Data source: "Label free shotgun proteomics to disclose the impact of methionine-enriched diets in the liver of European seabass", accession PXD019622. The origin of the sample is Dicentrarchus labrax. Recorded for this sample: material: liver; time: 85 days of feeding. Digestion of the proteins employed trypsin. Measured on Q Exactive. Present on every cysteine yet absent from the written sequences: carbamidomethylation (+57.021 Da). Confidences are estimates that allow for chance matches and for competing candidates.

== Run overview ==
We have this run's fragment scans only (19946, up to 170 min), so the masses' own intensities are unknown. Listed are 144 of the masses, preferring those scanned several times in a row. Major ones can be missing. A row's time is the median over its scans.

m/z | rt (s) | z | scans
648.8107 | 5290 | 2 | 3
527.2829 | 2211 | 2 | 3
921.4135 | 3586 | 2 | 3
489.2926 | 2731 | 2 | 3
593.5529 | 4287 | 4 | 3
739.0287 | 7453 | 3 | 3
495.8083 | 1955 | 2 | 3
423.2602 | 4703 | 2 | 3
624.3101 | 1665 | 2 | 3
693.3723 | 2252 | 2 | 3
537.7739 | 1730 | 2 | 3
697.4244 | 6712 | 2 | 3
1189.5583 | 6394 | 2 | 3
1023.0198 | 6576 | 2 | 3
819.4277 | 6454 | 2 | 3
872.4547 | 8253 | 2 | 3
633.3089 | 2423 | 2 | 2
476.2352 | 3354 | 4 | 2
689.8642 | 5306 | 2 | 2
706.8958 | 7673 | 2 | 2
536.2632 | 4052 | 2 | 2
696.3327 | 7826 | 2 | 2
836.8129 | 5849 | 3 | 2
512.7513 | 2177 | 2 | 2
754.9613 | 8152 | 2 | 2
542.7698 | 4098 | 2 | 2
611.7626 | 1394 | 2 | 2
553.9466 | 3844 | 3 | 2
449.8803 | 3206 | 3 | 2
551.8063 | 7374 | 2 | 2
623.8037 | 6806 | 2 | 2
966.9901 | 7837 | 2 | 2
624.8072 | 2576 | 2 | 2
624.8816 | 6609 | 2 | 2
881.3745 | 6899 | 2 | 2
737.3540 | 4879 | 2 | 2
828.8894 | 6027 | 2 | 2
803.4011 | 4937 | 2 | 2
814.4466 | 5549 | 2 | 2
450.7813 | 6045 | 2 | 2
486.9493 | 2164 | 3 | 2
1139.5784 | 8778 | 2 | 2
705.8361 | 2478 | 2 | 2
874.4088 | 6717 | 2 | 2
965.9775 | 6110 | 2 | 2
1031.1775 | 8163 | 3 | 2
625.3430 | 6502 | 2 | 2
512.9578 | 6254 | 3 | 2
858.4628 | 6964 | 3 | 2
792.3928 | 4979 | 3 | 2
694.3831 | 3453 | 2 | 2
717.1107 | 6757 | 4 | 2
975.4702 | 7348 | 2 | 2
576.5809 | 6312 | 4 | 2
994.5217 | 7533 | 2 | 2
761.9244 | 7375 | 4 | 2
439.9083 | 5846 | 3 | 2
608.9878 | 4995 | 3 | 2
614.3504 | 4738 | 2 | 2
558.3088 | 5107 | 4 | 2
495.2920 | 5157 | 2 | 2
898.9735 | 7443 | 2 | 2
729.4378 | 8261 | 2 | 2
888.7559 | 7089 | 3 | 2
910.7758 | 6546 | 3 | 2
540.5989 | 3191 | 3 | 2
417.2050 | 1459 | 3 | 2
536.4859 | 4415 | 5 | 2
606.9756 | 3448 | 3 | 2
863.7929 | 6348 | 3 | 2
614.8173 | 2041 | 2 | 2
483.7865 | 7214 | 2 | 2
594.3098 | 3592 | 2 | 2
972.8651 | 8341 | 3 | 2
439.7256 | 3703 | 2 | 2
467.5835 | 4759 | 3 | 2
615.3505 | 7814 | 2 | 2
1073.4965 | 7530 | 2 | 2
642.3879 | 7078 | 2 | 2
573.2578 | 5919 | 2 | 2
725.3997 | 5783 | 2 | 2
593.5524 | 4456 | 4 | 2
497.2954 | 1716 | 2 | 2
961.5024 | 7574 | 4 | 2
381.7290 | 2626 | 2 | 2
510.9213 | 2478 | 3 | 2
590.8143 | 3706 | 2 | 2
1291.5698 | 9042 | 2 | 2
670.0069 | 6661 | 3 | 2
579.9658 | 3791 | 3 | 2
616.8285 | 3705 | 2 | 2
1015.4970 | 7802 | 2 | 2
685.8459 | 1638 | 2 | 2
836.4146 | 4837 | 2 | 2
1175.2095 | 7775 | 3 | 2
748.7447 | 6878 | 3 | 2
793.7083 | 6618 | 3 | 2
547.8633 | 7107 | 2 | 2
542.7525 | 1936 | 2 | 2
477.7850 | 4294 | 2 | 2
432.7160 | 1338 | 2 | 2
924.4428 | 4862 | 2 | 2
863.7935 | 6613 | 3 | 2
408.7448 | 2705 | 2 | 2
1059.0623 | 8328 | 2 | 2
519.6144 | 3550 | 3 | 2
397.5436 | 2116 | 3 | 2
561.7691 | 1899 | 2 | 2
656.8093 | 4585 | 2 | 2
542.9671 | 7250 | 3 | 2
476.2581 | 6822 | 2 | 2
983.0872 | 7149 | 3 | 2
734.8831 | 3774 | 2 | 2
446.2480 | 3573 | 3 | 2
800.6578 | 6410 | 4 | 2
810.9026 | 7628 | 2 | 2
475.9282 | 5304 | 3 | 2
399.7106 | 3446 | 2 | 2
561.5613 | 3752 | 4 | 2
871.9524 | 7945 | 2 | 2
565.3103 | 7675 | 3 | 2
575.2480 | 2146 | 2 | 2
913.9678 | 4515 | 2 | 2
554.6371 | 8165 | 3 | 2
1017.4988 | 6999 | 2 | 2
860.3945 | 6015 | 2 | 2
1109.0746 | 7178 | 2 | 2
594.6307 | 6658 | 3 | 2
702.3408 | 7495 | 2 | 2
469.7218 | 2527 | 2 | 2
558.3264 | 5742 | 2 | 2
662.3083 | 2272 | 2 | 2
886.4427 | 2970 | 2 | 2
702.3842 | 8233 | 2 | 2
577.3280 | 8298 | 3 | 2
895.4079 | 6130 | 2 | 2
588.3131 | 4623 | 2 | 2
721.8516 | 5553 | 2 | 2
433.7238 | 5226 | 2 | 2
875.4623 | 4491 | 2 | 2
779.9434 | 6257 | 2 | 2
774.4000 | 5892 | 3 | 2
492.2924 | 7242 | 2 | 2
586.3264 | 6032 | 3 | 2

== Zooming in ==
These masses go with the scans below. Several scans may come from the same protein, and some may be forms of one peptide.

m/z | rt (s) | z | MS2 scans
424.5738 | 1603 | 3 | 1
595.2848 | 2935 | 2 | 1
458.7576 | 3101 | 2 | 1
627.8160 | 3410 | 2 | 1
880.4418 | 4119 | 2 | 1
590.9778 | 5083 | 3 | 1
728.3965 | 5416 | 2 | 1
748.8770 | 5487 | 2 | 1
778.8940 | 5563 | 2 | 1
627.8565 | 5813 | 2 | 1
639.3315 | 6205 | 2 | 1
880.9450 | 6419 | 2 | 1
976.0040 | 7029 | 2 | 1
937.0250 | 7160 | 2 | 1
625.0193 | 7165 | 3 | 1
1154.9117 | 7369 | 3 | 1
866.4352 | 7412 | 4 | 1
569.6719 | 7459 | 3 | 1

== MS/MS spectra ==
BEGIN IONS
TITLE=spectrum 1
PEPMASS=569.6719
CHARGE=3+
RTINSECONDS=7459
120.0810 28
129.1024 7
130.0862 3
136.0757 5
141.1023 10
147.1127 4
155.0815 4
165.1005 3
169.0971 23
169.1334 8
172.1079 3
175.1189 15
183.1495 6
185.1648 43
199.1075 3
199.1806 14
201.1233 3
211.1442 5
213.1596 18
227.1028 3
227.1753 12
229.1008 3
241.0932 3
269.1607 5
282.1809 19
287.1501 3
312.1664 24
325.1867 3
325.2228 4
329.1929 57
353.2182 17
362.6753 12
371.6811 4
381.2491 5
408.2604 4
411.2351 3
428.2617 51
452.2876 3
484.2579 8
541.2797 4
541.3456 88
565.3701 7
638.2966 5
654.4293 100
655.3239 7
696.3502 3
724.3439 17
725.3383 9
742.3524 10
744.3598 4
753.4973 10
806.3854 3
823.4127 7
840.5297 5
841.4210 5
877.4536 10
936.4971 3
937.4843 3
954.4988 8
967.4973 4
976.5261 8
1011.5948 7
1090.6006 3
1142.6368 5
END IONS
Fragment annotation: 141.1023 -> internal PA-CO | 155.0815 -> internal PG | 165.1005 -> y3²⁺ | 169.0971 -> internal PA | 175.1189 -> y1 | 183.1495 -> internal LP-CO | 185.1648 -> a2 | 199.1806 -> internal II-CO | 211.1442 -> internal LP | 213.1596 -> b2 | 227.1753 -> internal II | 282.1809 -> internal LPA | 312.1664 -> y3-NH3 | 329.1929 -> y3 | 353.2182 -> internal PALA | 381.2491 -> b4 | 411.2351 -> y4-NH3 | 428.2617 -> y4 | 484.2579 -> internal PALAM | 541.2797 -> internal PALAMG | 541.3456 -> y5 | 565.3701 -> b6 | 654.4293 -> y6 | 753.4973 -> y7 | 840.5297 -> y8 | 936.4971 -> b10-H2O | 937.4843 -> b10-NH3 | 954.4988 -> b10 | 1011.5948 -> y10 | 1142.6368 -> y11
Peptide call: VLPALAMGNSVIIVPGR, 99%
Source protein: Aldehyde dehydrogenase 16 family, member A1 (aldh16a1, A0A8C4HNL2)

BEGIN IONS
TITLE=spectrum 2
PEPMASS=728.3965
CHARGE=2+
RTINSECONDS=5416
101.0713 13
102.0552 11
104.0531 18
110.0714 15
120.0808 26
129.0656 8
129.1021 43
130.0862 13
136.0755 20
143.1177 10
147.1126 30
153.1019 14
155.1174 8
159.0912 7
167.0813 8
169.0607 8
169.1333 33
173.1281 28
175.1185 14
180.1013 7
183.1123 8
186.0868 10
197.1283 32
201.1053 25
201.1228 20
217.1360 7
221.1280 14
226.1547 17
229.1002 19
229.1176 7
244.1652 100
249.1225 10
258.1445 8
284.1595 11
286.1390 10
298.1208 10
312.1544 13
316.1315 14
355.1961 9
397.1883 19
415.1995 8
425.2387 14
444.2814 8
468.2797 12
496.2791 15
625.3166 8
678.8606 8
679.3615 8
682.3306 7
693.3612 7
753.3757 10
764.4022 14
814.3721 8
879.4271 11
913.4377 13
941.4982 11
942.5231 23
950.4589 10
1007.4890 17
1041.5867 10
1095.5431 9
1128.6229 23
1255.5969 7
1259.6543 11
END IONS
Fragment annotation: 104.0531 -> imm(M) | 129.1021 -> y1-H2O | 130.0862 -> y1-NH3 | 147.1126 -> y1 | 169.1333 -> a2 | 197.1283 -> b2 | 226.1547 -> y2-H2O | 244.1652 -> y2 | 298.1208 -> internal PMS-H2O | 316.1315 -> internal PMS | 397.1883 -> b4-H2O | 415.1995 -> b4 | 444.2814 -> y4 | 678.8606 -> y13²⁺ | 679.3615 -> y13²⁺ 13C | 913.4377 -> b9 | 942.5231 -> y9 | 1041.5867 -> y10 | 1095.5431 -> b11-H2O | 1128.6229 -> y11 | 1259.6543 -> y12
Peptide call: VPMSVGNLDVTVPK, 99%
Source protein: PDZ domain-containing protein (A0A8P4KK15)

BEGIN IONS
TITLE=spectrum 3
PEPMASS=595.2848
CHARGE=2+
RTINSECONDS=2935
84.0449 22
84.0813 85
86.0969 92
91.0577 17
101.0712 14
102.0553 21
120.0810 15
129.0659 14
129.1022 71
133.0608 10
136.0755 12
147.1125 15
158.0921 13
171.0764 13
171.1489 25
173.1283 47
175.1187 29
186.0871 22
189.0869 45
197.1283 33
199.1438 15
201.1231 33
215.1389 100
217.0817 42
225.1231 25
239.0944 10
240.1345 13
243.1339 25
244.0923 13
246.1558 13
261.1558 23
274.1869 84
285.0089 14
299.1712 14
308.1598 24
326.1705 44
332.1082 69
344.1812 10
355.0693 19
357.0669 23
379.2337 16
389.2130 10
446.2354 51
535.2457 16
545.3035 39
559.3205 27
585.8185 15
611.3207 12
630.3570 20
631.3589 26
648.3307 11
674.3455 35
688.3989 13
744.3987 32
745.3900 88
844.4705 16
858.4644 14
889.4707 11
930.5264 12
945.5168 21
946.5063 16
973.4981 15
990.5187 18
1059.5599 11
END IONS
Fragment annotation: 84.0449 -> imm(E-H2O) | 86.0969 -> imm(L/I) | 102.0553 -> imm(E) | 158.0921 -> y1-NH3 | 175.1187 -> y1 | 189.0869 -> a2 | 217.0817 -> b2 | 274.1869 -> y2 | 332.1082 -> b3 | 389.2130 -> y3 | 545.3035 -> y5 | 674.3455 -> y6 | 745.3900 -> y7 | 858.4644 -> y8 | 973.4981 -> y9
Peptide call: SEDLAEGVDVR, 90%
Source protein: PDZ domain-containing protein (A0A8P4KK15)

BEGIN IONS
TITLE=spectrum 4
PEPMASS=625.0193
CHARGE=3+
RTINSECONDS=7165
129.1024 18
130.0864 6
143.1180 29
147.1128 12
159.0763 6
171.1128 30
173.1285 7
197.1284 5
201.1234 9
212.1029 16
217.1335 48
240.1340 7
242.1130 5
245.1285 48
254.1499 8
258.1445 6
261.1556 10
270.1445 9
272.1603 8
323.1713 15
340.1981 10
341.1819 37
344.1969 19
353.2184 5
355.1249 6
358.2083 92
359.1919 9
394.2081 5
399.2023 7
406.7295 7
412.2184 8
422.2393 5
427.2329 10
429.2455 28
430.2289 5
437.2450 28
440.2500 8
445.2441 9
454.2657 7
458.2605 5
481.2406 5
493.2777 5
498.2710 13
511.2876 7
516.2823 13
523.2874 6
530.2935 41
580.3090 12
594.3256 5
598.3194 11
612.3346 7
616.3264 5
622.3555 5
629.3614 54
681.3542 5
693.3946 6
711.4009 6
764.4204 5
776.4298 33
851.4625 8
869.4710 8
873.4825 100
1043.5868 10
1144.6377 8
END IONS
Fragment annotation: 129.1024 -> y1-H2O | 130.0864 -> y1-NH3 | 143.1180 -> a2 | 147.1128 -> y1 | 159.0763 -> internal AS | 171.1128 -> b2 | 173.1285 -> internal TV-CO | 201.1234 -> internal TV | 212.1029 -> internal PN | 217.1335 -> internal PF-CO | 240.1340 -> b3-H2O | 245.1285 -> internal PF | 254.1499 -> internal TVA-H2O | 258.1445 -> b3 | 261.1556 -> y2 | 270.1445 -> internal TAP | 272.1603 -> internal TVA | 340.1981 -> y3-H2O | 341.1819 -> b4-H2O | 344.1969 -> internal PFV | 358.2083 -> y3 | 359.1919 -> b4 | 412.2184 -> y4-NH3 | 429.2455 -> y4 | 437.2450 -> y8²⁺ | 440.2500 -> b5-H2O | 445.2441 -> internal PFVT | 458.2605 -> b5 | 511.2876 -> b6-H2O | 516.2823 -> internal PFVTA | 530.2935 -> y5 | 598.3194 -> b7-H2O | 612.3346 -> y6-NH3 | 616.3264 -> b7 | 629.3614 -> y6 | 711.4009 -> b8-H2O | 776.4298 -> y7 | 869.4710 -> b10-H2O | 873.4825 -> y8 | 1043.5868 -> y10 | 1144.6377 -> y11
Peptide call: VASTVASLTGLPFVTAPNK, 99%
Source protein: Fumarate hydratase, mitochondrial (fh, A0A8P4K5Y6)

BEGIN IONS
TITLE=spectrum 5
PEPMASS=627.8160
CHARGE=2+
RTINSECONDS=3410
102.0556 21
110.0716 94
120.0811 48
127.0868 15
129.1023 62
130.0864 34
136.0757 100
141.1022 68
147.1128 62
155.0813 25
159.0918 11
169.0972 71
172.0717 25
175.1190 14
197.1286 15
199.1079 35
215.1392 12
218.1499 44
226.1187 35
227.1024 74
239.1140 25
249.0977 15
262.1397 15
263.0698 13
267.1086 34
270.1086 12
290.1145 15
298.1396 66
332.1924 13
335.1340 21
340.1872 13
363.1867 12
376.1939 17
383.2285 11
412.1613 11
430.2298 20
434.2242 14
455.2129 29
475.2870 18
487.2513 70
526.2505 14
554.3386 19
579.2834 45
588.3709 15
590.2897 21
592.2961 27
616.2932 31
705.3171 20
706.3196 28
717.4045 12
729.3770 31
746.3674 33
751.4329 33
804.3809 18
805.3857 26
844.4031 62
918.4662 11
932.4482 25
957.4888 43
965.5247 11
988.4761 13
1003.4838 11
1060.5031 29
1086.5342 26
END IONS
Fragment annotation: 102.0556 -> imm(E) | 129.1023 -> y1-H2O | 130.0864 -> y1-NH3 | 141.1022 -> a2 | 147.1128 -> y1 | 169.0972 -> b2 | 218.1499 -> y2 | 270.1086 -> internal GPD | 298.1396 -> b3 | 340.1872 -> internal PEI | 430.2298 -> y4 | 455.2129 -> internal PEID | 487.2513 -> y5 | 526.2505 -> b5 | 592.2961 -> y11²⁺ | 616.2932 -> y6 | 729.3770 -> y7 | 844.4031 -> y8 | 957.4888 -> y9 | 1086.5342 -> y10
Peptide call: APEIDIEGPDAK, 99%
Source protein: PDZ domain-containing protein (A0A8P4KK15)

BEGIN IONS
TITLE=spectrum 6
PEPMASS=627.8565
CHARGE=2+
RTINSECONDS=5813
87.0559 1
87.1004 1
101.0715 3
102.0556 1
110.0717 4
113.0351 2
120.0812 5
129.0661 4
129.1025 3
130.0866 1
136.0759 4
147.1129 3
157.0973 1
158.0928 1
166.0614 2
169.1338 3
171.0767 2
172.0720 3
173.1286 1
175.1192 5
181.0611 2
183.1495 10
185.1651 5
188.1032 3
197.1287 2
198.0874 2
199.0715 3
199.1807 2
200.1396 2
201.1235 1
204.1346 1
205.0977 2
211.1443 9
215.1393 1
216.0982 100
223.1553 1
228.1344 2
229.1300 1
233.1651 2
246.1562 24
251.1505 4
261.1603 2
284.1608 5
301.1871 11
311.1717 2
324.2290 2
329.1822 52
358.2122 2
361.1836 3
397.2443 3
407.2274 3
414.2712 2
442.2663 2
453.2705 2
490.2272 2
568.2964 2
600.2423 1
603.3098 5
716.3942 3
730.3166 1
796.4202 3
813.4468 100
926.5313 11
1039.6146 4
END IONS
Fragment annotation: 87.0559 -> imm(N) | 102.0556 -> imm(E) | 158.0928 -> y1-NH3 | 175.1192 -> y1 | 183.1495 -> internal IP-CO | 188.1032 -> a2 | 198.0874 -> b2-H2O | 199.0715 -> b2-NH3 | 200.1396 -> internal NI-CO | 211.1443 -> internal IP | 216.0982 -> b2 | 228.1344 -> internal NI | 229.1300 -> y2-NH3 | 246.1562 -> y2 | 301.1871 -> a3 | 311.1717 -> b3-H2O | 324.2290 -> internal IIP | 329.1822 -> b3 | 361.1836 -> y3 | 407.2274 -> y7²⁺ | 414.2712 -> a4 | 442.2663 -> b4 | 453.2705 -> internal PIIE | 490.2272 -> y4 | 568.2964 -> internal PIIED | 603.3098 -> y5 | 716.3942 -> y6 | 796.4202 -> y7-NH3 | 813.4468 -> y7 | 926.5313 -> y8 | 1039.6146 -> y9
Peptide call: TNIIPIIEDAR, 99%
Source protein: rRNA 2'-O-methyltransferase fibrillarin (A0A8P4K576)

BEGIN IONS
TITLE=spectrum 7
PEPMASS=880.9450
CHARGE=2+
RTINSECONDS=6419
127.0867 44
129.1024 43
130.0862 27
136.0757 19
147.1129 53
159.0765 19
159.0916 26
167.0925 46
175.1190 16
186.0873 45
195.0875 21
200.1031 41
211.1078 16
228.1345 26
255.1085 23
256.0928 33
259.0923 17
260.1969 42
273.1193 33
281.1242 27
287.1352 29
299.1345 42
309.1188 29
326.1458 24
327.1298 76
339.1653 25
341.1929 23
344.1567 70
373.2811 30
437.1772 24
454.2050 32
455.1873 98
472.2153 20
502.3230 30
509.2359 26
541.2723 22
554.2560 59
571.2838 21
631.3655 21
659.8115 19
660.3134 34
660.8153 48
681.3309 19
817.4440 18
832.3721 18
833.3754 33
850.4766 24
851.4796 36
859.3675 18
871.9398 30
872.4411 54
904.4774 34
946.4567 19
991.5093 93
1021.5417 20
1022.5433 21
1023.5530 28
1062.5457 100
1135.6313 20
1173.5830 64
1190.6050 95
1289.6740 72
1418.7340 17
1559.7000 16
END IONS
Fragment annotation: 129.1024 -> y1-H2O | 130.0862 -> y1-NH3 | 147.1129 -> y1 | 159.0765 -> internal SA | 159.0916 -> imm(W) | 186.0873 -> b2 | 200.1031 -> internal AQ | 228.1345 -> internal QV | 255.1085 -> b3-H2O | 256.0928 -> b3-NH3 | 259.0923 -> internal EE | 260.1969 -> y2 | 273.1193 -> b3 | 287.1352 -> internal SAQ | 326.1458 -> b4-H2O | 327.1298 -> b4-NH3 | 344.1567 -> b4 | 373.2811 -> y3 | 454.2050 -> b5-H2O | 455.1873 -> b5-NH3 | 472.2153 -> b5 | 502.3230 -> y4 | 554.2560 -> b6-NH3 | 571.2838 -> b6 | 631.3655 -> y5 | 681.3309 -> b7-H2O | 817.4440 -> y6 | 871.9398 -> precursor-H2O²⁺ | 872.4411 -> precursor-H2O²⁺ 13C | 904.4774 -> y7 | 991.5093 -> y8 | 1062.5457 -> y9 | 1173.5830 -> y10-NH3 | 1190.6050 -> y10 | 1289.6740 -> y11
Peptide call: QGSAQVQASSWEELLK, 99%
Source protein: Cystatin LXN-type domain-containing protein (lxn, A0A8C4DFK9)

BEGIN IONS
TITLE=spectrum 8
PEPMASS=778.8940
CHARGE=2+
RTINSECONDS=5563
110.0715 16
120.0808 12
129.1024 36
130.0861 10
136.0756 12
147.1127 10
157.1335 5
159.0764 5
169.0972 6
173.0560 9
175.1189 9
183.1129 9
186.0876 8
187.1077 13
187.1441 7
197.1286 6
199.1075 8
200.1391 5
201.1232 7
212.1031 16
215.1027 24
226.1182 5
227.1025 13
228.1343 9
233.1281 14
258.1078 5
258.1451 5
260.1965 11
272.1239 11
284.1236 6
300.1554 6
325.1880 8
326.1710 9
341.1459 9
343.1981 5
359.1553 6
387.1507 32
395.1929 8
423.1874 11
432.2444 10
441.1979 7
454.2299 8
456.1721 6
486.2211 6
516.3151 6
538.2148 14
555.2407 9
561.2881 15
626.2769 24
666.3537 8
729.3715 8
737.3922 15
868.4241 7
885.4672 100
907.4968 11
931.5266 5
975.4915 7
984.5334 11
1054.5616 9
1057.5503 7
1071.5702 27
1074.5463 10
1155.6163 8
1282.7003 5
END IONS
Fragment annotation: 129.1024 -> y1-H2O | 130.0861 -> y1-NH3 | 147.1127 -> y1 | 173.0560 -> b2 | 260.1965 -> y2 | 272.1239 -> b3 | 300.1554 -> internal IEG | 325.1880 -> internal PNI | 359.1553 -> a4 | 387.1507 -> b4 | 432.2444 -> y4 | 454.2299 -> internal PNIE | 486.2211 -> b5 | 555.2407 -> b6-H2O | 561.2881 -> y5 | 626.2769 -> internal PNIEGD | 885.4672 -> y8 | 984.5334 -> y9 | 1071.5702 -> y10
Peptide call: GDVDVSVPNIEGDIK, 99%
Source protein: PDZ domain-containing protein (A0A8P4KK15)

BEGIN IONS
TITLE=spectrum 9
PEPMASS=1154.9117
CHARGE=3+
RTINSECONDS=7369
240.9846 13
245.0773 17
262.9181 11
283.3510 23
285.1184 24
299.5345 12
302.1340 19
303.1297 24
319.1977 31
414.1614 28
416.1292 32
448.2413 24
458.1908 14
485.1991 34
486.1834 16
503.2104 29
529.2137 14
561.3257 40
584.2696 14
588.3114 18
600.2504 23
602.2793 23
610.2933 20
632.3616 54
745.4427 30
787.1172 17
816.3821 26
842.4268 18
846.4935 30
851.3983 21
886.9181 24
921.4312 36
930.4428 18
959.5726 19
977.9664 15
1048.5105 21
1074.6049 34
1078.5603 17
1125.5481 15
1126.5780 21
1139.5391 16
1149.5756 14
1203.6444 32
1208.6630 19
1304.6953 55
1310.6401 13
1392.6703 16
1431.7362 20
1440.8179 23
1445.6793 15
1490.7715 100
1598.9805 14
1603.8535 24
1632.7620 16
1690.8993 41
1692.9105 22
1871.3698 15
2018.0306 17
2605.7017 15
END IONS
Fragment annotation: 245.0773 -> internal ED | 285.1184 -> b3-H2O | 302.1340 -> internal TEA | 303.1297 -> b3 | 319.1977 -> y3 | 414.1614 -> b4-H2O | 448.2413 -> y4 | 485.1991 -> b5-H2O | 486.1834 -> b5-NH3 | 503.2104 -> b5 | 561.3257 -> y5 | 584.2696 -> b6-H2O | 602.2793 -> b6 | 632.3616 -> y6 | 745.4427 -> y7 | 846.4935 -> y8 | 851.3983 -> b17²⁺ | 886.9181 -> b18²⁺ | 921.4312 -> b19-H2O²⁺ | 930.4428 -> b19²⁺ | 959.5726 -> y9 | 977.9664 -> b20-H2O²⁺ | 1074.6049 -> y10 | 1126.5780 -> y21²⁺ | 1203.6444 -> y11 | 1304.6953 -> y12 | 1445.6793 -> b14 | 1490.7715 -> y13 | 1603.8535 -> y14 | 1690.8993 -> y15 | 2018.0306 -> y19
Peptide call: SNTEAVTLGNHSPHGQAASIWTEDLTLALETAK, 99%
Source protein: Aldehyde dehydrogenase 16 family, member A1 (aldh16a1, A0A8C4HNL2)

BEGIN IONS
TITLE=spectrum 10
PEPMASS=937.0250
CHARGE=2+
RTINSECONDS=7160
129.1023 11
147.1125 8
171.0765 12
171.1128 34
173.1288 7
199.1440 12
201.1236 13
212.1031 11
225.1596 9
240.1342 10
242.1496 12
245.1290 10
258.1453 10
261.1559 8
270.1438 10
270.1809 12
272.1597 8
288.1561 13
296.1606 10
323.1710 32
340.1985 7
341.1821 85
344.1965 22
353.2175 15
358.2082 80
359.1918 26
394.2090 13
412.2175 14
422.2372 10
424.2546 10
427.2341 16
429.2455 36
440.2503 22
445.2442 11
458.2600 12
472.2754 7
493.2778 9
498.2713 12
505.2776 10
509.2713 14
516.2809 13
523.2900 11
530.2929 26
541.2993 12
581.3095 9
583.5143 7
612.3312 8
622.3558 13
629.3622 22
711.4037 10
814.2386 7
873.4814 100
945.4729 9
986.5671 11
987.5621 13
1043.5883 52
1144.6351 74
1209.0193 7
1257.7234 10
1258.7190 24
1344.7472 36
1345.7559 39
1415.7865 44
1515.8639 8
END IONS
Same neutral mass as scan 4, at another charge and at about the same time. The peaks in common include scan 4's y2, y3, y4, y5, y6, y8, y10 and y11.
Fragment annotation: 129.1023 -> y1-H2O | 147.1125 -> y1 | 171.1128 -> b2 | 173.1288 -> internal TV-CO | 201.1236 -> internal TV | 212.1031 -> internal PN | 240.1342 -> b3-H2O | 245.1290 -> internal PF | 258.1453 -> b3 | 261.1559 -> y2 | 270.1438 -> internal TAP | 272.1597 -> internal TVA | 288.1561 -> internal STV | 340.1985 -> y3-H2O | 341.1821 -> b4-H2O | 344.1965 -> internal PFV | 358.2082 -> y3 | 359.1918 -> b4 | 412.2175 -> y4-NH3 | 429.2455 -> y4 | 440.2503 -> b5-H2O | 445.2442 -> internal PFVT | 458.2600 -> b5 | 516.2809 -> internal PFVTA | 530.2929 -> y5 | 612.3312 -> y6-NH3 | 629.3622 -> y6 | 711.4037 -> b8-H2O | 873.4814 -> y8 | 986.5671 -> y9 | 987.5621 -> y9 13C | 1043.5883 -> y10 | 1144.6351 -> y11 | 1257.7234 -> y12 | 1344.7472 -> y13 | 1345.7559 -> y13 13C | 1415.7865 -> y14
Peptide call: VASTVASLTGLPFVTAPNK, 99%
Source protein: Fumarate hydratase, mitochondrial (fh, A0A8P4K5Y6)

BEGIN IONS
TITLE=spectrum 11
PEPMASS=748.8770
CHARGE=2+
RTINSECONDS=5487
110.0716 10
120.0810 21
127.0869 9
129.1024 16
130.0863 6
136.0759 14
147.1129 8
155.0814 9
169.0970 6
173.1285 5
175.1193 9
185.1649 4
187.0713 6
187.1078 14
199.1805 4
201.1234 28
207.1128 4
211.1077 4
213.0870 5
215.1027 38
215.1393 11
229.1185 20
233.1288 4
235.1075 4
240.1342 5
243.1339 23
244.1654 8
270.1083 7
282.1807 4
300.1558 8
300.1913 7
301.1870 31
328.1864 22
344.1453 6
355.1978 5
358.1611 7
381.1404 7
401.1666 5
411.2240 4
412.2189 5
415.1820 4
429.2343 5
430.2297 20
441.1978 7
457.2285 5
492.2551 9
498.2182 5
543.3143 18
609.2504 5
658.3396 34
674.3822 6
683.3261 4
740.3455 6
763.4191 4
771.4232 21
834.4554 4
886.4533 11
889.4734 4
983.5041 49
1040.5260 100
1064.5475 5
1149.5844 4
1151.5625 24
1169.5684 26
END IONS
Fragment annotation: 127.0869 -> internal GP-CO | 129.1024 -> y1-H2O | 130.0863 -> y1-NH3 | 147.1129 -> y1 | 155.0814 -> internal GP | 187.0713 -> internal EG | 187.1078 -> a2 | 201.1234 -> internal DI-CO | 213.0870 -> internal PD | 215.1027 -> b2 | 215.1393 -> internal IE-CO | 229.1185 -> internal DI | 243.1339 -> internal IE | 244.1654 -> y2 | 270.1083 -> internal GPD | 300.1558 -> internal IEG | 300.1913 -> a3 | 301.1870 -> y3 | 328.1864 -> b3 | 344.1453 -> internal DID | 358.1611 -> internal DIE | 412.2189 -> y4-H2O | 415.1820 -> internal DIEG | 429.2343 -> a4 | 430.2297 -> y4 | 441.1978 -> internal PDID | 457.2285 -> b4 | 492.2551 -> y9²⁺ | 543.3143 -> y5 | 658.3396 -> y6 | 683.3261 -> internal PDIDIE | 771.4232 -> y7 | 886.4533 -> y8 | 983.5041 -> y9 | 1040.5260 -> y10 | 1151.5625 -> y11-H2O | 1169.5684 -> y11
Peptide call: VDIEGPDIDIEGPK, 99%
Source protein: PDZ domain-containing protein (A0A8P4KK15)

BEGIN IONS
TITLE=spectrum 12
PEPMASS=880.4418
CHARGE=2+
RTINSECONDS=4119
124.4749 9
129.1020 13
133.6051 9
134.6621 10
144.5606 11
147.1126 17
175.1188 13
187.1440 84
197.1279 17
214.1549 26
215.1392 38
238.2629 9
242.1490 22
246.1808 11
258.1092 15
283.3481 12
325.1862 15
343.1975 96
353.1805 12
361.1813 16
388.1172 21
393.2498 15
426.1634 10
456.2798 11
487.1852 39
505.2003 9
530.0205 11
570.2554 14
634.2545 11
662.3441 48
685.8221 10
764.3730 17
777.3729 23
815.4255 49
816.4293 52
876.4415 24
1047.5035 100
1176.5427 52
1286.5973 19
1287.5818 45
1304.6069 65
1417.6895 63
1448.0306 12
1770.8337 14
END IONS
Fragment annotation: 175.1188 -> y1 | 187.1440 -> a2 | 197.1279 -> b2-H2O | 214.1549 -> internal IQ-CO | 215.1392 -> b2 | 242.1490 -> internal IQ | 258.1092 -> internal QE | 325.1862 -> b3-H2O | 343.1975 -> b3 | 361.1813 -> y3 | 456.2798 -> b4 | 662.3441 -> y6 | 764.3730 -> y14-H2O²⁺ | 777.3729 -> y7 | 876.4415 -> y8 | 1047.5035 -> y10 | 1176.5427 -> y11 | 1287.5818 -> y12-NH3 | 1304.6069 -> y12 | 1417.6895 -> y13
Peptide call: TIQIQEGNVDTSLGER, 99%
Source protein: PDZ domain-containing protein (A0A8P4KK15)

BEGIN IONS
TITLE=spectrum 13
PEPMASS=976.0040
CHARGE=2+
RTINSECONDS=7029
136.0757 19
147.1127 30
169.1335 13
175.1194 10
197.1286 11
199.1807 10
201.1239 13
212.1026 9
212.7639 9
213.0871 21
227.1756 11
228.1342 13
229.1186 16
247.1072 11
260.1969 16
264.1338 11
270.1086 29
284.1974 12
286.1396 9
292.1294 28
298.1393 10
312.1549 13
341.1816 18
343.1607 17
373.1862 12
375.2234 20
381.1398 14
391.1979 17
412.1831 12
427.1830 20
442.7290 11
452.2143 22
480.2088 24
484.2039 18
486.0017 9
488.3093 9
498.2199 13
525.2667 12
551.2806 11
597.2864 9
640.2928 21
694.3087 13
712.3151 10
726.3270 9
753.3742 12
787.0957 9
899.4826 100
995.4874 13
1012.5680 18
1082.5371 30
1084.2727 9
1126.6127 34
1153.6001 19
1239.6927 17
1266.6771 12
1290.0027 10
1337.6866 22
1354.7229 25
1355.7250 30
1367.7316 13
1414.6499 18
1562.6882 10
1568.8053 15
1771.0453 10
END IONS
Fragment annotation: 147.1127 -> y1 | 201.1239 -> a2 | 229.1186 -> b2 | 260.1969 -> y2 | 270.1086 -> internal GPD | 286.1396 -> b3 | 298.1393 -> internal PEA | 312.1549 -> internal PDV | 343.1607 -> internal DIN | 375.2234 -> y3 | 412.1831 -> internal PEAN | 427.1830 -> internal PDVD | 480.2088 -> b5-H2O | 488.3093 -> y4 | 498.2199 -> b5 | 525.2667 -> internal PEANI | 597.2864 -> b6 | 640.2928 -> internal PEANID | 694.3087 -> b7-H2O | 712.3151 -> b7 | 899.4826 -> y8 | 1012.5680 -> y9 | 1126.6127 -> y10 | 1239.6927 -> y11 | 1337.6866 -> y12-NH3 | 1354.7229 -> y12 | 1355.7250 -> y12 13C | 1568.8053 -> y14
Peptide call: VEGPDVDINLPEANIDLK, 99%
Source protein: PDZ domain-containing protein (A0A8P4KK15)

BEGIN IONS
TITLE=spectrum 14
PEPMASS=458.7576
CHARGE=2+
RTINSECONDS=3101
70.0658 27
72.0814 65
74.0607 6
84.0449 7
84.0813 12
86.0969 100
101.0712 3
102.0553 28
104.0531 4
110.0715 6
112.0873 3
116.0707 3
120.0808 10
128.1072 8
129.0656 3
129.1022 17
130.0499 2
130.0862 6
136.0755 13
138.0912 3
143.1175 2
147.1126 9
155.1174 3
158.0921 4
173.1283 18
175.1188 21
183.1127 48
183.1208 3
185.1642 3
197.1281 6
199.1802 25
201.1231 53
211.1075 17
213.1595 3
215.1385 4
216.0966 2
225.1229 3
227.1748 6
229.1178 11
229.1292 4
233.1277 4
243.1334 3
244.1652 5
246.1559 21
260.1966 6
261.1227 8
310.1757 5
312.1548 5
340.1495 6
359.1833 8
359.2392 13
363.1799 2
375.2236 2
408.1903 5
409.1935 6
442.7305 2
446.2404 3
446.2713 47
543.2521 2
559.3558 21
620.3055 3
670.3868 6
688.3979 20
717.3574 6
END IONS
Fragment annotation: 72.0814 -> imm(V) | 84.0449 -> imm(E-H2O) | 86.0969 -> imm(L/I) | 102.0553 -> a1 | 112.0873 -> imm(R-NH3) | 158.0921 -> y1-NH3 | 175.1188 -> y1 | 201.1231 -> a2 | 211.1075 -> b2-H2O | 215.1385 -> internal EL-CO | 225.1229 -> internal EL-H2O | 229.1178 -> b2 | 229.1292 -> y2-NH3 | 243.1334 -> internal EL | 246.1559 -> y2 | 340.1495 -> b3-H2O | 359.2392 -> y3 | 446.2713 -> y4 | 559.3558 -> y5 | 670.3868 -> y6-H2O | 688.3979 -> y6
Peptide call: EVELSIAR, 99%
Source protein: Aldehyde dehydrogenase 16 family, member A1 (aldh16a1, A0A8C4HNL2)

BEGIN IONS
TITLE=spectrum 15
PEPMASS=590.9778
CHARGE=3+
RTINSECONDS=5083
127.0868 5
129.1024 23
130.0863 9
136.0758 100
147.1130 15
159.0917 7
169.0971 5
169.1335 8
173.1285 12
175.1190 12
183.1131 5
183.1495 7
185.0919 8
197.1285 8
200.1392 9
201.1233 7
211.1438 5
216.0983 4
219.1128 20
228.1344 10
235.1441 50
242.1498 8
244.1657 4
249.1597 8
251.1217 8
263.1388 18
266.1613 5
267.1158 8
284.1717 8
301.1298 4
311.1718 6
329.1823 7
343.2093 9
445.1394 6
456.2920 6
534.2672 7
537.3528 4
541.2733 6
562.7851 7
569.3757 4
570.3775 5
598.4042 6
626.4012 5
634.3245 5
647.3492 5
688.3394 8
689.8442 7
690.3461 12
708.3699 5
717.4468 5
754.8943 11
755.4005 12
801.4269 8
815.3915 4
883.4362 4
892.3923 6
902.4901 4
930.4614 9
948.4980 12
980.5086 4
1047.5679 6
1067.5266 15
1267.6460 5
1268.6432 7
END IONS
Fragment annotation: 129.1024 -> y1-H2O | 130.0863 -> y1-NH3 | 136.0758 -> imm(Y) | 147.1130 -> y1 | 173.1285 -> internal SL-CO | 183.1131 -> internal SL-H2O | 201.1233 -> internal SL | 216.0983 -> internal QS | 235.1441 -> a2 | 242.1498 -> internal LQ | 263.1388 -> b2 | 266.1613 -> y2-H2O | 284.1717 -> y2 | 311.1718 -> internal LQS-H2O | 329.1823 -> internal LQS | 534.2672 -> y8²⁺ | 541.2733 -> y4 | 634.3245 -> y10²⁺ | 688.3394 -> y5 | 689.8442 -> y11-NH3²⁺ | 690.3461 -> y11-NH3²⁺ 13C | 754.8943 -> y12²⁺ | 755.4005 -> y12²⁺ 13C | 801.4269 -> y6 | 930.4614 -> y7 | 1067.5266 -> y8 | 1267.6460 -> y10 | 1268.6432 -> y10 13C
Peptide call: VYLQSLHELFEQHK, 99%
Source protein: Acyltransferase (mogat3a, A0A8P4KJZ7)

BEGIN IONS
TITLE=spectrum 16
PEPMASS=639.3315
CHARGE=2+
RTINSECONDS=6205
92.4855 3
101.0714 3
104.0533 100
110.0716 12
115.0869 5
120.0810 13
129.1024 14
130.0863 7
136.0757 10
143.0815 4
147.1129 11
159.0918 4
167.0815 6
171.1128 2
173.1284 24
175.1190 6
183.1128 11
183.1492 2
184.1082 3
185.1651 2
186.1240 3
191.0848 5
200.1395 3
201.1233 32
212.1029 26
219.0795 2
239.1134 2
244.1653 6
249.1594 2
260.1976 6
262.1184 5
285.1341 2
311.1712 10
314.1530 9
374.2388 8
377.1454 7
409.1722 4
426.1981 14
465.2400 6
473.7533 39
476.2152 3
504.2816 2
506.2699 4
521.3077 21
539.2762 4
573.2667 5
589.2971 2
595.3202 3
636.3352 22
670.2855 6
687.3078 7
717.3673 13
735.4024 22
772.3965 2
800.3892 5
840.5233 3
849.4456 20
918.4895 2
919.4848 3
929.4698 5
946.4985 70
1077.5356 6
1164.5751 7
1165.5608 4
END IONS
Fragment annotation: 104.0533 -> imm(M) | 120.0810 -> imm(F) | 129.1024 -> y1-H2O | 130.0863 -> y1-NH3 | 147.1129 -> y1 | 173.1284 -> a2 | 183.1128 -> b2-H2O | 184.1082 -> internal PN-CO | 191.0848 -> internal SM-CO | 201.1233 -> b2 | 212.1029 -> internal PN | 219.0795 -> internal SM | 260.1976 -> y2 | 262.1184 -> internal FN | 311.1712 -> internal PNV | 314.1530 -> b3-H2O | 374.2388 -> y3 | 377.1454 -> internal DFN | 426.1981 -> internal PNVD | 465.2400 -> y8-NH3²⁺ | 473.7533 -> y8²⁺ | 476.2152 -> internal NVDF | 504.2816 -> y4-NH3 | 521.3077 -> y4 | 539.2762 -> y9²⁺ | 573.2667 -> internal PNVDF | 636.3352 -> y5 | 687.3078 -> internal PNVDFN | 735.4024 -> y6 | 849.4456 -> y7 | 929.4698 -> y8-NH3 | 946.4985 -> y8 | 1077.5356 -> y9 | 1164.5751 -> y10
Peptide call: ISMPNVDFNLK, 50%; or LSMPNVDFNLK, 50%
The sequence fits with Ile and with Leu.
Source protein: PDZ domain-containing protein (A0A8P4KK15)

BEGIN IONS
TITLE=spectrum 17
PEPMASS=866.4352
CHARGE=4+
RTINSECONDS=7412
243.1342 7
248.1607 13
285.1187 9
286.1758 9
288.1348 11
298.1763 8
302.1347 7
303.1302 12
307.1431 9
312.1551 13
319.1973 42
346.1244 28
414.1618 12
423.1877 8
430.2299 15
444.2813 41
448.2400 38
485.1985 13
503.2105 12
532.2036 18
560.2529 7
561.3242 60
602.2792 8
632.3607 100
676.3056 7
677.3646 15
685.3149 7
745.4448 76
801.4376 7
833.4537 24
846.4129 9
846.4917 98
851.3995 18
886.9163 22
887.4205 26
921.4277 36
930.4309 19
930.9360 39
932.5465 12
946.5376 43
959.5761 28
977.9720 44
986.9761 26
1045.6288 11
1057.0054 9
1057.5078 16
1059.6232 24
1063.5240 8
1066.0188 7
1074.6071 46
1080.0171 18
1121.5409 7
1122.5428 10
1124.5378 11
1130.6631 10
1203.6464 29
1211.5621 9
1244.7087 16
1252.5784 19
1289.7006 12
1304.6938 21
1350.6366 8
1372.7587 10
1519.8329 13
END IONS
Same neutral mass as scan 9, in a different charge state. Recurring here: that scan's y5, y6, y7, y8, y9, y10, y11 and y12.
Fragment annotation: 243.1342 -> internal LE | 285.1187 -> b3-H2O | 286.1758 -> internal TLA | 288.1348 -> internal WT | 302.1347 -> internal TEA | 303.1302 -> b3 | 319.1973 -> y3 | 346.1244 -> internal TED | 414.1618 -> b4-H2O | 430.2299 -> y4-H2O | 448.2400 -> y4 | 485.1985 -> b5-H2O | 503.2105 -> b5 | 532.2036 -> internal WTED | 561.3242 -> y5 | 602.2792 -> b6 | 632.3607 -> y6 | 685.3149 -> b7-H2O | 745.4448 -> y7 | 846.4917 -> y8 | 851.3995 -> b17²⁺ | 886.9163 -> b18²⁺ | 887.4205 -> b18²⁺ 13C | 921.4277 -> b19-H2O²⁺ | 930.4309 -> b19²⁺ | 930.9360 -> b19²⁺ 13C | 959.5761 -> y9 | 977.9720 -> b20-H2O²⁺ | 986.9761 -> b20²⁺ | 1074.6071 -> y10 | 1080.0171 -> b21²⁺ | 1121.5409 -> b22-H2O²⁺ | 1124.5378 -> b11 | 1203.6464 -> y11 | 1211.5621 -> b12 | 1252.5784 -> b24²⁺ | 1304.6938 -> y12 | 1350.6366 -> b26-H2O²⁺
Peptide call: SNTEAVTLGNHSPHGQAASIWTEDLTLALETAK, 99%
Source protein: Aldehyde dehydrogenase 16 family, member A1 (aldh16a1, A0A8C4HNL2)

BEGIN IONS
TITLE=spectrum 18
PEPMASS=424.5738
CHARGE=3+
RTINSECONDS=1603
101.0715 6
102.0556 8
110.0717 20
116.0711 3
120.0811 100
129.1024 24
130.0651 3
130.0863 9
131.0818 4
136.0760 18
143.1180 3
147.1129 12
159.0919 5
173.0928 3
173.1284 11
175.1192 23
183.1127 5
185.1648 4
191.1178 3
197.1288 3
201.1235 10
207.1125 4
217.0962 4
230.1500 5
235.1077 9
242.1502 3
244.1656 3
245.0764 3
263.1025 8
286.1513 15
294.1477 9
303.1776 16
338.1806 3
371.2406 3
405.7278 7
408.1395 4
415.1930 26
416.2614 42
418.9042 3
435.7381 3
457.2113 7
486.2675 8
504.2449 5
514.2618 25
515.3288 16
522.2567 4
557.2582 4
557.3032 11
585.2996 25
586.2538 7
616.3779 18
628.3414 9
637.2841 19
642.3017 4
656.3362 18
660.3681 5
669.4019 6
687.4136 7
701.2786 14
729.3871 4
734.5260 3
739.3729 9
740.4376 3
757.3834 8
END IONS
Fragment annotation: 101.0715 -> imm(Q) | 102.0556 -> imm(E) | 175.1192 -> y1 | 242.1502 -> internal VAA | 286.1513 -> b2 | 303.1776 -> y2 | 415.1930 -> b3 | 416.2614 -> y3 | 486.2675 -> a4 | 514.2618 -> b4 | 515.3288 -> y4 | 557.3032 -> a5 | 585.2996 -> b5 | 616.3779 -> y5 | 628.3414 -> a6 | 656.3362 -> b6 | 669.4019 -> y6-H2O | 687.4136 -> y6 | 729.3871 -> a7 | 739.3729 -> b7-H2O | 740.4376 -> y7-H2O | 757.3834 -> b7
Peptide call: REEVAATVIQR, 99%
Source protein: EF-hand domain-containing protein (A0A8P4KRY5)

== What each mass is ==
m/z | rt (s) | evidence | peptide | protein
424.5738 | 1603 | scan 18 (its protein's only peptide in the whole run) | REEVAATVIQR | EF-hand domain-containing protein (A0A8P4KRY5) (rests on one peptide)
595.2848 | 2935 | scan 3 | SEDLAEGVDVR | PDZ domain-containing protein (A0A8P4KK15)
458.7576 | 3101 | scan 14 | EVELSIAR | aldh16a1
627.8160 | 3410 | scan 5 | APEIDIEGPDAK | PDZ domain-containing protein (A0A8P4KK15)
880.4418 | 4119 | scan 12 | TIQIQEGNVDTSLGER | PDZ domain-containing protein (A0A8P4KK15)
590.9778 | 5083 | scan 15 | VYLQSLHELFEQHK | mogat3a
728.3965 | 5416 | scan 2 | VPMSVGNLDVTVPK | PDZ domain-containing protein (A0A8P4KK15)
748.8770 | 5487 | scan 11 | VDIEGPDIDIEGPK | PDZ domain-containing protein (A0A8P4KK15)
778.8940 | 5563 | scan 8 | GDVDVSVPNIEGDIK | PDZ domain-containing protein (A0A8P4KK15)
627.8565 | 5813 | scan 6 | TNIIPIIEDAR | rRNA 2'-O-methyltransferase fibrillarin (A0A8P4K576)
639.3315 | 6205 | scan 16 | ISMPNVDFNLK (I or L uncertain) | PDZ domain-containing protein (A0A8P4KK15)
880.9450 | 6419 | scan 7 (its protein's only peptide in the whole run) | QGSAQVQASSWEELLK | lxn (rests on one peptide)
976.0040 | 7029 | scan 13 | VEGPDVDINLPEANIDLK | PDZ domain-containing protein (A0A8P4KK15)
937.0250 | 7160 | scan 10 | VASTVASLTGLPFVTAPNK | Fumarate hydratase, mitochondrial (A0A8P4K5Y6)
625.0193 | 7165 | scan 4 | VASTVASLTGLPFVTAPNK | Fumarate hydratase, mitochondrial (A0A8P4K5Y6)
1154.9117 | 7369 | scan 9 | SNTEAVTLGNHSPHGQAASIWTEDLTLALETAK | aldh16a1
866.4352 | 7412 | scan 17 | SNTEAVTLGNHSPHGQAASIWTEDLTLALETAK | aldh16a1
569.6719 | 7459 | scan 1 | VLPALAMGNSVIIVPGR | aldh16a1

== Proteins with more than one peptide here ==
- Scans 1, 9, 14 and 17: 3 peptides of Aldehyde dehydrogenase 16 family, member A1 (aldh16a1, A0A8C4HNL2). These scans cover residues 178-194, 398-430 and 614-621 of its 794 residues.
- Scans 2, 3, 5, 8, 11, 12, 13 and 16: 8 peptides of PDZ domain-containing protein (A0A8P4KK15). These scans cover residues 149-159, 350-365, 556-569, 910-921, 1123-1140, 1175-1185, 1804-1817 and 3480-3494 of its 6551 residues.